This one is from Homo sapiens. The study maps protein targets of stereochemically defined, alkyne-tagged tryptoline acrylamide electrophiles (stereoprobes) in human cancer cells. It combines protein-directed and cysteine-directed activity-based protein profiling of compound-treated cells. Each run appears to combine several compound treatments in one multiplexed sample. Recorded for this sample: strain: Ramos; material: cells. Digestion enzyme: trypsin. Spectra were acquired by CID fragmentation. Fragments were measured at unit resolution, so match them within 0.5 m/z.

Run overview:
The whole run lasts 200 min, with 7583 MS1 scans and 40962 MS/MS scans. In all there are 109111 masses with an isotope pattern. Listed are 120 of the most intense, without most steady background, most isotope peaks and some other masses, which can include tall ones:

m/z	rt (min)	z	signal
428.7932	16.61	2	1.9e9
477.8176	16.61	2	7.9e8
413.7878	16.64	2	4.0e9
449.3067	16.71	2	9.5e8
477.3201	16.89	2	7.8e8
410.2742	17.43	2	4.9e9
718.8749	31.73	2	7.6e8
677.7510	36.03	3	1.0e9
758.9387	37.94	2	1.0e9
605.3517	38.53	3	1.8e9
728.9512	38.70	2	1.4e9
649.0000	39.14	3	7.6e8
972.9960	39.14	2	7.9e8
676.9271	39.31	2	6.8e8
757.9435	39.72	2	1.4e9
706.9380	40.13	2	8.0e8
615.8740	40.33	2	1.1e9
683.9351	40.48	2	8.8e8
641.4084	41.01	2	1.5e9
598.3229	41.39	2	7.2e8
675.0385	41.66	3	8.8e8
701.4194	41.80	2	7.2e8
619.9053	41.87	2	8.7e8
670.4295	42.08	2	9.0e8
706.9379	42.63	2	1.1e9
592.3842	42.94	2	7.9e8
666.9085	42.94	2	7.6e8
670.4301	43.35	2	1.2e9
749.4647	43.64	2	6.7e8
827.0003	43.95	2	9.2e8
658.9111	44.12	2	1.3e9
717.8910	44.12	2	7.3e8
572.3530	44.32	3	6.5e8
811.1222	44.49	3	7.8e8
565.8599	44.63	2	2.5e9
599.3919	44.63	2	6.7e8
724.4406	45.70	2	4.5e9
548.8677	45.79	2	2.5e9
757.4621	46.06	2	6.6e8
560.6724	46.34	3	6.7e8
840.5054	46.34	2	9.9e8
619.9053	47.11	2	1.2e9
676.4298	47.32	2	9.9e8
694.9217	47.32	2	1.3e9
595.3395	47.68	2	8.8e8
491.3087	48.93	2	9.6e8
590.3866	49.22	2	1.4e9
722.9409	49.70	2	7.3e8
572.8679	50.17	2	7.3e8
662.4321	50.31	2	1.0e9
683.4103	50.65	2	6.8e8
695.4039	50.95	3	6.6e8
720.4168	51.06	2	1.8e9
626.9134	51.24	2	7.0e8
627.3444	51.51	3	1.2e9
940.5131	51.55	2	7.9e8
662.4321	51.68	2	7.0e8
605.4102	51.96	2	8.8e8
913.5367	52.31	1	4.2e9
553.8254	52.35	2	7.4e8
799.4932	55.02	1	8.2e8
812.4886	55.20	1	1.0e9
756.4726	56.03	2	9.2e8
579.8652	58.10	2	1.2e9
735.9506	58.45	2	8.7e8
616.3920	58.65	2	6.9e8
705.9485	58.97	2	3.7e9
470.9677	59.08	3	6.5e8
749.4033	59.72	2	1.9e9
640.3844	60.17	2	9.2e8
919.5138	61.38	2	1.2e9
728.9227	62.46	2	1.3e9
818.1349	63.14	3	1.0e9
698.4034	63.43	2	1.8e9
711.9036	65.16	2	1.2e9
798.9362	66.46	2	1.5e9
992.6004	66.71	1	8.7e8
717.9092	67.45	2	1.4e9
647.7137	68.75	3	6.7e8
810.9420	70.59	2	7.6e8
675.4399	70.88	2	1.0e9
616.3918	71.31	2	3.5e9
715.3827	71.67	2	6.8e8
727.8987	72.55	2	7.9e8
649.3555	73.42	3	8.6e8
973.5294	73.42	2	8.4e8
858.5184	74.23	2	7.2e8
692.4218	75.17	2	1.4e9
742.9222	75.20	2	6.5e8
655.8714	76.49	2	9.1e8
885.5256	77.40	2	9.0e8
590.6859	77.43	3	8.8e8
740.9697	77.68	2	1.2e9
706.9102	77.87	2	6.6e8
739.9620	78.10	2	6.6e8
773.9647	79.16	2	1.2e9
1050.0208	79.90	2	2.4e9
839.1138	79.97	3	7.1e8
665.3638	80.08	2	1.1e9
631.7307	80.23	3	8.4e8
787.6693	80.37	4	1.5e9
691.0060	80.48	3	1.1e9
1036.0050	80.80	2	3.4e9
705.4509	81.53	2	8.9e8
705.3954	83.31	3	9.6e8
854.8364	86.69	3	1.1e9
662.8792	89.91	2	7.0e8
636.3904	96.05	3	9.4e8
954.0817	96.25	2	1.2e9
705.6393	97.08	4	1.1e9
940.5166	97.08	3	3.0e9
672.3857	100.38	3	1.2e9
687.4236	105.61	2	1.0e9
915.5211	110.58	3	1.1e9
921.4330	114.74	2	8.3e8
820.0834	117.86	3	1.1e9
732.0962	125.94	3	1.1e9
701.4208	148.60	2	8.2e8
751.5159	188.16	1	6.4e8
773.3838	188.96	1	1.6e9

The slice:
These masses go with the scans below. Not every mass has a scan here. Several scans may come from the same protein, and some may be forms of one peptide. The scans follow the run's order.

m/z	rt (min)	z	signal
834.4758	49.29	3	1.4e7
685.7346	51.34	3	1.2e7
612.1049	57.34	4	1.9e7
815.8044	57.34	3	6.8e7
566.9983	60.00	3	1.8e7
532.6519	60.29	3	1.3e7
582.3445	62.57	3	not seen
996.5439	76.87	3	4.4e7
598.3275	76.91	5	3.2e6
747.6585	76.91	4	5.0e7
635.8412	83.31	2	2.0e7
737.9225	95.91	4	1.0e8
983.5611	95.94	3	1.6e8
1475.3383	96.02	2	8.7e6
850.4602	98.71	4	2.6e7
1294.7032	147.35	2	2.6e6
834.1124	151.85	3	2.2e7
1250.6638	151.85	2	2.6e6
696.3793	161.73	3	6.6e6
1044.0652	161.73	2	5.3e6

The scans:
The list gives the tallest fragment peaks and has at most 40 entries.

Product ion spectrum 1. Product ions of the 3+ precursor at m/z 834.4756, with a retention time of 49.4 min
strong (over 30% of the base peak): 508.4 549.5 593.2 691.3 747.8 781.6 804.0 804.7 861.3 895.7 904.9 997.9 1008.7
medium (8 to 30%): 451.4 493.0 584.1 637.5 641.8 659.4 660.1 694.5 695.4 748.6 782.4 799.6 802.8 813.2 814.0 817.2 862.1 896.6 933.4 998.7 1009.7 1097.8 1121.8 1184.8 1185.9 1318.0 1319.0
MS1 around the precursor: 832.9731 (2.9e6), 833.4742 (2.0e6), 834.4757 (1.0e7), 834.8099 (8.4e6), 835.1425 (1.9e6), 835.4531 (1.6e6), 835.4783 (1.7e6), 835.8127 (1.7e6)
Suggested sequence: (+304.21)-AHQGTGAGISPVILNSGEGK(+304.21)
Probability correct: 99%
Identified fragments: 451.4 y1 | 508.4 y2 | 637.5 y3 | 694.5 y4 | 781.6 y5 | 895.7 y6 | 1008.7 y7 | 1121.8 y8 | 1318.0 y10 | 659.4 y10^2+ | 799.6 b5 | 493.0 b8^2+ | 1097.8 b9 | 549.5 b9^2+ | 1184.8 b10 | 593.2 b10^2+ | 641.8 b11^2+ | 691.3 b12^2+ | 747.8 b13^2+ | 804.0 b14^2+ | 861.3 b15^2+ | 904.9 b16^2+ | 933.4 b17^2+ | 997.9 b18^2+ | 584.1 b10-H2O^2+ | 695.4 y4 M+1 | 782.4 y5 M+1 | 896.6 y6 M+1 | 1009.7 y7 M+1 | 1185.9 b10 M+1 | 1319.0 y10 M+1

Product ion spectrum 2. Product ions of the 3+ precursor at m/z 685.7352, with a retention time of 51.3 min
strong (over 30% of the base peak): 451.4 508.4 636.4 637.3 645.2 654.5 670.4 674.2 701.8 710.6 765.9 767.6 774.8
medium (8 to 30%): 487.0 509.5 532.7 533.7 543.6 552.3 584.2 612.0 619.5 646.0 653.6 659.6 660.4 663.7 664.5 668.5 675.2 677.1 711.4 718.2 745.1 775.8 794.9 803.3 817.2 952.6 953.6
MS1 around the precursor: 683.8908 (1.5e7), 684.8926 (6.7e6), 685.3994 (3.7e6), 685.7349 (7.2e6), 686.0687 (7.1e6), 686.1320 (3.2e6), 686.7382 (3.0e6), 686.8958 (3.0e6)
Suggested sequence: LDK(+304.21)DLTIGQMQGK(+304.21)
Probability correct: 99%
Identified fragments: 451.4 y1 | 508.4 y2 | 636.4 y3 | 767.6 y4 | 952.6 y6 | 584.2 y8^2+ | 552.3 b7^2+ | 645.2 b9^2+ | 710.6 b10^2+ | 774.8 b11^2+ | 803.3 b12^2+ | 487.0 b6-H2O^2+ | 509.5 y2 M+1 | 637.3 y3 M+1 | 953.6 y6 M+1

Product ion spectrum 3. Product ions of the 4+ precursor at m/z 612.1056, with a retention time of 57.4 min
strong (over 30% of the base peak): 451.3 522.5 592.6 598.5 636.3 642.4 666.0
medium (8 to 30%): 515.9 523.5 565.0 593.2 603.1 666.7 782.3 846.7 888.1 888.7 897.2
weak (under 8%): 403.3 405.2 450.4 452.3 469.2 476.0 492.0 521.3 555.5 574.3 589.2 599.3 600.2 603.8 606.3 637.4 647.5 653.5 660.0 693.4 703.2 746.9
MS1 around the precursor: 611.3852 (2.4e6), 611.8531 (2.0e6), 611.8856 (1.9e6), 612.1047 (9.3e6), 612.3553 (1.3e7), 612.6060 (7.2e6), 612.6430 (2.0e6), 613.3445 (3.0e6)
Suggested sequence: (+304.21)-VK(+304.21)NPEDLSAETMAK(+304.21)
Probability correct: 99%
Identified fragments: 451.3 y1 | 522.5 y2 | 653.5 y3 | 521.3 y7^2+ | 703.2 b7^2+ | 782.3 b9^2+ | 846.7 b10^2+ | 897.2 b11^2+ | 888.1 b11-H2O^2+ | 452.3 y1 M+1 | 523.5 y2 M+1

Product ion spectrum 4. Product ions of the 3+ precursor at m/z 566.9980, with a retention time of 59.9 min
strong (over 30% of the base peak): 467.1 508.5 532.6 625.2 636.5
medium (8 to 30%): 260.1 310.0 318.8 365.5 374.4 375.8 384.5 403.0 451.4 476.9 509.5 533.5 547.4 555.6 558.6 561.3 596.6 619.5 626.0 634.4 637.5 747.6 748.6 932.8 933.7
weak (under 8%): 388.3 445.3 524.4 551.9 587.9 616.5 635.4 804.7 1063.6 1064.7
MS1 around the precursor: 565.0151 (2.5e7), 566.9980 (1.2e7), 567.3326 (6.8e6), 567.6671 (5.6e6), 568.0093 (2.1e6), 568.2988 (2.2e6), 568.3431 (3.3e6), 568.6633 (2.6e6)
Against scan 2, the neutral mass is about 356.21 Da lighter. Recurring here: scan 2's y1, y2 and y3. Shifted by that mass, divided by the ion's charge: that scan's b7^2+ to 374.4 (b4^2+ here), b9^2+ to 467.1 (b6^2+ here), b10^2+ to 532.6 (b7^2+ here), b11^2+ to 596.6 (b8^2+ here), b12^2+ to 625.2 (b9^2+ here).
Suggested sequence: (+304.21)-DLTIGQMQGK(+304.21)
Probability correct: 99%
Identified fragments: 451.4 y1 | 508.5 y2 | 636.5 y3 | 318.8 y3^2+ | 384.5 y4^2+ | 476.9 y6^2+ | 634.4 b3 | 747.6 b4 | 374.4 b4^2+ | 804.7 b5 | 403.0 b5^2+ | 932.8 b6 | 467.1 b6^2+ | 1063.6 b7 | 532.6 b7^2+ | 596.6 b8^2+ | 625.2 b9^2+ | 619.5 y3-NH3 | 561.3 p-H2O^3+ | 509.5 y2 M+1 | 635.4 b3 M+1 | 637.5 y3 M+1 | 933.7 b6 M+1

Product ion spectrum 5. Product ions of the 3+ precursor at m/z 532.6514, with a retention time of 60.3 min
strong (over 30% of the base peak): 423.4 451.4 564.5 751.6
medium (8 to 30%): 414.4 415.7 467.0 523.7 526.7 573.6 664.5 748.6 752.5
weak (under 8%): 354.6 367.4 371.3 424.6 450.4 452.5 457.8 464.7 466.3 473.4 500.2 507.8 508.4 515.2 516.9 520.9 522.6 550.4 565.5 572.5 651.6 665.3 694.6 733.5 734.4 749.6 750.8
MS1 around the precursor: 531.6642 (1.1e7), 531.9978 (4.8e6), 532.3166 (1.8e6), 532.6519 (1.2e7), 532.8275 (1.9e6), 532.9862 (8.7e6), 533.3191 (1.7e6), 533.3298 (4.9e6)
Suggested sequence: (+304.21)-MVESPPSLK(+304.21)
Probability correct: 99%
Identified fragments: 451.4 y1 | 564.5 y2 | 651.6 y3 | 748.6 y4 | 423.4 y5^2+ | 467.0 y6^2+ | 664.5 b3 | 751.6 b4 | 516.9 b7^2+ | 573.6 b8^2+ | 414.4 y5-H2O^2+ | 733.5 b4-H2O | 415.7 b5-H2O^2+ | 526.7 p-H2O^3+ | 452.5 y1 M+1 | 565.5 y2 M+1 | 665.3 b3 M+1 | 734.4 b4-H2O M+1 | 749.6 y4 M+1 | 752.5 b4 M+1

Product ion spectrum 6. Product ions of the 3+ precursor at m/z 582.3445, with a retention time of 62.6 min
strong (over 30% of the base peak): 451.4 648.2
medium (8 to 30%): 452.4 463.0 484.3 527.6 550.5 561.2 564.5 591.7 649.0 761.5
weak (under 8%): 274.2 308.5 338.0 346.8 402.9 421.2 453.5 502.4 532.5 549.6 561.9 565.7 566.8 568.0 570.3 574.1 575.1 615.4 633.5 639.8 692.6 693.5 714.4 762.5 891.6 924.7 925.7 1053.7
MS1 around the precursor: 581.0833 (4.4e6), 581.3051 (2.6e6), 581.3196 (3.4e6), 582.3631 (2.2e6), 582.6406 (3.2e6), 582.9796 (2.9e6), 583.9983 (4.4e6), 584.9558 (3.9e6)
Suggested sequence: (+304.21)-NLTQYEQLK(+304.21)
Probability correct: 99%
Identified fragments: 451.4 y1 | 564.5 y2 | 692.6 y3 | 346.8 y3^2+ | 532.5 b2 | 633.5 b3 | 761.5 b4 | 924.7 b5 | 463.0 b5^2+ | 1053.7 b6 | 527.6 b6^2+ | 591.7 b7^2+ | 648.2 b8^2+ | 452.4 y1 M+1 | 565.7 y2 M+1 | 762.5 b4 M+1 | 925.7 b5 M+1

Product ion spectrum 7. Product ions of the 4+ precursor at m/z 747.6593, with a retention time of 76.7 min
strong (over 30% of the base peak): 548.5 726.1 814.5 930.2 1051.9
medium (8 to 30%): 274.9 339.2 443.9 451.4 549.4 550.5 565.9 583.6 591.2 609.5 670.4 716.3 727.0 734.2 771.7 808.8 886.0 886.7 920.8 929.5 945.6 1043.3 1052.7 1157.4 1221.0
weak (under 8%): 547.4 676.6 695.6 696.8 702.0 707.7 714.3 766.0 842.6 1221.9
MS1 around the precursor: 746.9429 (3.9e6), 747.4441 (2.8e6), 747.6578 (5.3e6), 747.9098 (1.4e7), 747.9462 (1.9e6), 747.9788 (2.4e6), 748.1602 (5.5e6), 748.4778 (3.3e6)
Suggested sequence: (+304.21)-ENPYGEDDNK(+304.21)SPFPLQPK(+304.21)
Probability correct: 99%
Identified fragments: 451.4 y1 | 676.6 y3 | 886.7 y5 | 443.9 y5^2+ | 565.9 y7^2+ | 609.5 y8^2+ | 814.5 y16^3+ | 886.0 b10^2+ | 929.5 b11^2+ | 1051.9 b13^2+ | 920.8 b11-H2O^2+ | 274.9 y2^2+ or b2^2+ | 548.5 y2 or b2 | 1221.0 y16^2+ or b16^2+

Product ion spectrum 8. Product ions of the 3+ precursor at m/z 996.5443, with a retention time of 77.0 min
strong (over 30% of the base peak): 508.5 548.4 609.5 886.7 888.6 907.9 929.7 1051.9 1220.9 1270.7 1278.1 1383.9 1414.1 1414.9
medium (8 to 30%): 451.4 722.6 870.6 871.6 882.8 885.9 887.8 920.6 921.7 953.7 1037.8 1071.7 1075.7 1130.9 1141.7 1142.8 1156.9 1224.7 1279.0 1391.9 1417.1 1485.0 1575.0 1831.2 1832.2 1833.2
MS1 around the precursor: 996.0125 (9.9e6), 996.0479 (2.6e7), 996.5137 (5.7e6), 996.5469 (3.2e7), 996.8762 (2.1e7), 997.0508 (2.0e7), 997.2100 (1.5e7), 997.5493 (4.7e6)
Same neutral mass as scan 7, at another charge and at about the same time. Shared peaks include scan 7's b10^2+, b11^2+, b13^2+, y1, y5 and y8^2+.
Suggested sequence: (+304.21)-ENPYGEDDNK(+304.21)SPFPLQPK(+304.21)
Probability correct: 99%
Identified fragments: 451.4 y1 | 886.7 y5 | 1130.9 y7 | 609.5 y8^2+ | 882.8 y10^2+ | 1278.1 y17^2+ | 1224.7 b8 | 885.9 b10^2+ | 929.7 b11^2+ | 1051.9 b13^2+ | 1156.9 b15^2+ | 920.6 b11-H2O^2+ | 548.4 y2 or b2 | 1220.9 y16^2+ or b16^2+ | 887.8 y5 M+1

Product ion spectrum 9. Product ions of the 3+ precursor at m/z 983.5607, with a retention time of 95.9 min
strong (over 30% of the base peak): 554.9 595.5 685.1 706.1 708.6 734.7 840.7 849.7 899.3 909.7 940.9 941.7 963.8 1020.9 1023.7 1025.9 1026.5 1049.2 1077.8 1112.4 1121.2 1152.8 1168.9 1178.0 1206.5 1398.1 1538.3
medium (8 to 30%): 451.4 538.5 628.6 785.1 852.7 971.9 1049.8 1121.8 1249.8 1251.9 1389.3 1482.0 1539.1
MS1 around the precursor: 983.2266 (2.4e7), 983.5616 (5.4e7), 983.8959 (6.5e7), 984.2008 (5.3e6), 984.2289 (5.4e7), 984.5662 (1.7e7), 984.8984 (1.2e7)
Suggested sequence: (+304.21)-QK(+304.21)GADFLVTEVENGGSLGSK(+304.21)
Probability correct: 99%
Identified fragments: 451.4 y1 | 538.5 y2 | 595.5 y3 | 708.6 y4 | 852.7 y6 | 909.7 y7 | 1023.7 y8 | 1152.8 y9 | 1251.9 y10 | 1482.0 y12 | 554.9 b5^2+ | 628.6 b6^2+ | 685.1 b7^2+ | 734.7 b8^2+ | 785.1 b9^2+ | 849.7 b10^2+ | 899.3 b11^2+ | 963.8 b12^2+ | 1020.9 b13^2+ | 1049.2 b14^2+ | 1077.8 b15^2+ | 1121.2 b16^2+ | 1178.0 b17^2+ | 1206.5 b18^2+ | 840.7 b10-H2O^2+ | 1112.4 b16-H2O^2+ | 1168.9 b17-H2O^2+ | 1249.8 b19^2+ or y19-H2O^2+

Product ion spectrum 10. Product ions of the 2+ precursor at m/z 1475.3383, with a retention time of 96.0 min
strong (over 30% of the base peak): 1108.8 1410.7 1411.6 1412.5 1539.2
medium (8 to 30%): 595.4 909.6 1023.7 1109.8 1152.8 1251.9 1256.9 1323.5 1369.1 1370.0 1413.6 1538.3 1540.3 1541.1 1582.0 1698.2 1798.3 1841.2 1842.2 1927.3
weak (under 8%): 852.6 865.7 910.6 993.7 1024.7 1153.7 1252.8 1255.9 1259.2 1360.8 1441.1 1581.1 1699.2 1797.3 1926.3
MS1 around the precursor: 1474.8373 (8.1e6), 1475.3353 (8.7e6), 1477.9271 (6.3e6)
Suggested sequence: (+304.21)-QK(+304.21)GADFLVTEVENGGSLGSK(+304.21) as its M+1 isotope
Probability correct: 95%
Identified fragments: 595.4 y3 | 852.6 y6 | 909.6 y7 | 1023.7 y8 | 1152.8 y9 | 1251.9 y10 | 1581.1 y13 | 1841.2 y15 | 865.7 b2 | 993.7 b4 | 1108.8 b5 | 1255.9 b6 | 1369.1 b7 | 1698.2 b10 | 1797.3 b11 | 1926.3 b12 | 910.6 y7 M+1 | 1024.7 y8 M+1 | 1109.8 b5 M+1 | 1153.7 y9 M+1 | 1252.8 y10 M+1 | 1370.0 b7 M+1 | 1699.2 b10 M+1 | 1798.3 b11 M+1

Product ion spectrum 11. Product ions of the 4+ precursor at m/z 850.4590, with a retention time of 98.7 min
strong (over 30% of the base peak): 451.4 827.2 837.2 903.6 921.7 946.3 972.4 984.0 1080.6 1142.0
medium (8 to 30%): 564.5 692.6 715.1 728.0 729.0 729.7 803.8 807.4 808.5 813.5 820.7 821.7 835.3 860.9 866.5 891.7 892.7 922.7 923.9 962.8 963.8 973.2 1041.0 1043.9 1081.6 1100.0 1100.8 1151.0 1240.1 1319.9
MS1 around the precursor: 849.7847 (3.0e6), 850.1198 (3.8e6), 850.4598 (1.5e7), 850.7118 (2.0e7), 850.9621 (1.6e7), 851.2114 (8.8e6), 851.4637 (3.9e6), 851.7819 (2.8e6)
Suggested sequence: (+304.21)-EC(+57.02)TLLPETAHPDAAFQLTHAAQQLK(+304.21)
Probability correct: 99%
Identified fragments: 451.4 y1 | 564.5 y2 | 692.6 y3 | 820.7 y4 | 891.7 y5 | 962.8 y6 | 866.5 y13^2+ | 972.4 y15^2+ | 1041.0 y16^2+ | 1240.1 y20^2+ | 827.2 y20^3+ | 921.7 b5 | 1319.9 b9 | 835.3 b12^2+ | 1043.9 b16^2+ | 1151.0 b18^2+ | 813.5 b19^3+ | 837.2 b20^3+ | 946.3 b23^3+ | 1142.0 b18-H2O^2+ | 903.6 b5-H2O or b22^3+ | 821.7 y4 M+1 | 892.7 y5 M+1 | 922.7 b5 M+1

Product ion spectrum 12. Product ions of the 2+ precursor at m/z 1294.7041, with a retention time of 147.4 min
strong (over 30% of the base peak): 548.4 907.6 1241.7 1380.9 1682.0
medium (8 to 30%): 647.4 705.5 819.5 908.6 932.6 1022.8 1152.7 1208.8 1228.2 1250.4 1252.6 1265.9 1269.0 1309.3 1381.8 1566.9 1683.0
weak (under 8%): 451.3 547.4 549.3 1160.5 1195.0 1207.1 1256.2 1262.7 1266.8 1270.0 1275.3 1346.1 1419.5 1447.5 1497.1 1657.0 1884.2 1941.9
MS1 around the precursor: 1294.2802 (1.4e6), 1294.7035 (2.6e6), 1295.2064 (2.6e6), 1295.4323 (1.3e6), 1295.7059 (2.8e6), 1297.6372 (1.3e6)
Suggested sequence: (+304.21)-LATDNIGYIDWDPYVPK(+304.21)
Probability correct: 99%
Identified fragments: 451.3 y1 | 548.4 y2 | 647.4 y3 | 907.6 y5 | 1022.8 y6 | 1208.8 y7 | 1657.0 y11 | 1884.2 y13 | 705.5 b4 | 819.5 b5 | 932.6 b6 | 1152.7 b8 | 1265.9 b9 | 1380.9 b10 | 1566.9 b11 | 1682.0 b12 | 1941.9 b14 | 549.3 y2 M+1 | 908.6 y5 M+1 | 1266.8 b9 M+1 | 1381.8 b10 M+1 | 1683.0 b12 M+1

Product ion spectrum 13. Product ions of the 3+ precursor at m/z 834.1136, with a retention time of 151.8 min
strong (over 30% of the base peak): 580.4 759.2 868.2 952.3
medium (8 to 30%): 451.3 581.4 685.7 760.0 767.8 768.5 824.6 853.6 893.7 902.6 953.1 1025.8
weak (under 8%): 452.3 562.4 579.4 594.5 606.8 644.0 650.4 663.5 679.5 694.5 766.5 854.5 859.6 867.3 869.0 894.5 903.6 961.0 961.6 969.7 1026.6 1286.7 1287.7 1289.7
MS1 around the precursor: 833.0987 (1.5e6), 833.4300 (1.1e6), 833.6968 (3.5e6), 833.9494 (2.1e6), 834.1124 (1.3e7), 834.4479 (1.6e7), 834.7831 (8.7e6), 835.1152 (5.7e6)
Suggested sequence: (+304.21)-FSDQEFEVTFLSSVEK(+304.21)
Probability correct: 99%
Identified fragments: 451.3 y1 | 580.4 y2 | 679.5 y3 | 766.5 y4 | 853.6 y5 | 1286.7 b8 | 644.0 b8^2+ | 694.5 b9^2+ | 767.8 b10^2+ | 824.6 b11^2+ | 868.2 b12^2+ | 961.0 b14^2+ | 1025.8 b15^2+ | 562.4 y2-H2O | 685.7 b9-H2O^2+ | 759.2 b10-H2O^2+ | 902.6 b13-H2O^2+ | 952.3 b14-H2O^2+ | 581.4 y2 M+1 | 854.5 y5 M+1 | 1287.7 b8 M+1

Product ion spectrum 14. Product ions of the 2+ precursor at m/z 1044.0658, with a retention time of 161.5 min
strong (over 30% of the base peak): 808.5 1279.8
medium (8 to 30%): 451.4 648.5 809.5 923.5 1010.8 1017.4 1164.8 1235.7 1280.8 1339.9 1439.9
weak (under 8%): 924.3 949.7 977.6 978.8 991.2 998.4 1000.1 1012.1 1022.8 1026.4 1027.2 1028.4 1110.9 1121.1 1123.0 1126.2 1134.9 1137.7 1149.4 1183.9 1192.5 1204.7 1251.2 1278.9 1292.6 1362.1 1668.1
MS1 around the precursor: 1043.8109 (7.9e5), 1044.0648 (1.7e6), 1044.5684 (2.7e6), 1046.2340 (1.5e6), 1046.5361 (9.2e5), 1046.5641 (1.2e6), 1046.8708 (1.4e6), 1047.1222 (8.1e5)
Suggested sequence: (+304.21)-DLDFQLQDPFLLYR
Probability correct: 99%
Identified fragments: 451.4 y3 | 808.5 y6 | 1292.6 y10 | 1439.9 y11 | 1668.1 y13 | 648.5 b3 | 1279.8 b8 | 923.5 b5 or y7 | 1164.8 y9 or b7 | 809.5 y6 M+1 | 1280.8 b8 M+1

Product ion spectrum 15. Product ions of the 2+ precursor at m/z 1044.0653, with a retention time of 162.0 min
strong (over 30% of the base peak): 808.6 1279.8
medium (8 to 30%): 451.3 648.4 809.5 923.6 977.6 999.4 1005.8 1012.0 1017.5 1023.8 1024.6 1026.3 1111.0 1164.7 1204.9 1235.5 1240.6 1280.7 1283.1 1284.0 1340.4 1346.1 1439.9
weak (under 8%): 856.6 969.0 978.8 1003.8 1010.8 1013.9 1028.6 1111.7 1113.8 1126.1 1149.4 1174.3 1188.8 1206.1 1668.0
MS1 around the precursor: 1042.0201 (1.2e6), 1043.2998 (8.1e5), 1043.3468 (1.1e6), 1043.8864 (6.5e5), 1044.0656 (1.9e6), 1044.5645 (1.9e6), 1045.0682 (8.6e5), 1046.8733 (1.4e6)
The same precursor as scan 14 and at about the same time. The peaks in common include scan 14's b3, b8, y3, y6, y11 and y13.
Suggested sequence: (+304.21)-DLDFQLQDPFLLYR
Probability correct: 90%
Identified fragments: 451.3 y3 | 808.6 y6 | 1439.9 y11 | 1668.0 y13 | 648.4 b3 | 1279.8 b8 | 923.6 b5 or y7 | 1164.7 y9 or b7 | 809.5 y6 M+1 | 1280.7 b8 M+1

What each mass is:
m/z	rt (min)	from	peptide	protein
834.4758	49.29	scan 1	(+304.21)-AHQGTGAGISPVILNSGEGK(+304.21)	DCP1B
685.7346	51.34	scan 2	LDK(+304.21)DLTIGQMQGK(+304.21)	PPME1
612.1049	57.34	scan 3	(+304.21)-VK(+304.21)NPEDLSAETMAK(+304.21)	PPME1
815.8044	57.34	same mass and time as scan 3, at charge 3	(+304.21)-VK(+304.21)NPEDLSAETMAK(+304.21)	PPME1
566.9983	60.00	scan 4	(+304.21)-DLTIGQMQGK(+304.21)	PPME1
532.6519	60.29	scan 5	(+304.21)-MVESPPSLK(+304.21)	ALG11
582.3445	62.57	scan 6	(+304.21)-NLTQYEQLK(+304.21)	DCP1B
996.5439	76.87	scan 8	(+304.21)-ENPYGEDDNK(+304.21)SPFPLQPK(+304.21)	INTS14
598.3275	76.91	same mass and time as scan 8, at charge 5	(+304.21)-ENPYGEDDNK(+304.21)SPFPLQPK(+304.21)	INTS14
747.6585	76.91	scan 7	(+304.21)-ENPYGEDDNK(+304.21)SPFPLQPK(+304.21)	INTS14
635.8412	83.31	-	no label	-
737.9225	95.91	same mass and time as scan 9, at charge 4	(+304.21)-QK(+304.21)GADFLVTEVENGGSLGSK(+304.21)	PKM
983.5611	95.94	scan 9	(+304.21)-QK(+304.21)GADFLVTEVENGGSLGSK(+304.21)	PKM
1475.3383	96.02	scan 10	(+304.21)-QK(+304.21)GADFLVTEVENGGSLGSK(+304.21) as its M+1 isotope	PKM
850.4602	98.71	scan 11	(+304.21)-EC(+57.02)TLLPETAHPDAAFQLTHAAQQLK(+304.21)	INTS14
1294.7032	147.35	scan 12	(+304.21)-LATDNIGYIDWDPYVPK(+304.21)	PSME4
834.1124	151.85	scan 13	(+304.21)-FSDQEFEVTFLSSVEK(+304.21)	ALG11
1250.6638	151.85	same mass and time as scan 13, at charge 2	(+304.21)-FSDQEFEVTFLSSVEK(+304.21)	ALG11
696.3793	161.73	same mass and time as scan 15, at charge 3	(+304.21)-DLDFQLQDPFLLYR	DCP1B
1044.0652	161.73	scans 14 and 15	(+304.21)-DLDFQLQDPFLLYR	DCP1B

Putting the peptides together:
- Scans 1, 6, 14 and 15: 3 peptides of mRNA-decapping enzyme 1B (DCP1B, Q8IZD4). These scans cover residues 90-103 and 129-157 of its 617 residues.
- Scans 2, 3 and 4: 3 peptides of Protein phosphatase methylesterase 1 (PPME1, Q9Y570). These scans cover residues 120-133 and 326-338 of its 386 residues.
- Scans 5 and 13: 2 peptides of GDP-Man:Man(3)GlcNAc(2)-PP-Dol alpha-1,2-mannosyltransferase (ALG11, Q2TAA5). These scans cover residues 330-338 and 474-489 of its 492 residues.
- Scans 7, 8 and 11: 2 peptides of Integrator complex subunit 14 (INTS14, Q96SY0). These scans cover residues 377-394 and 463-487 of its 518 residues.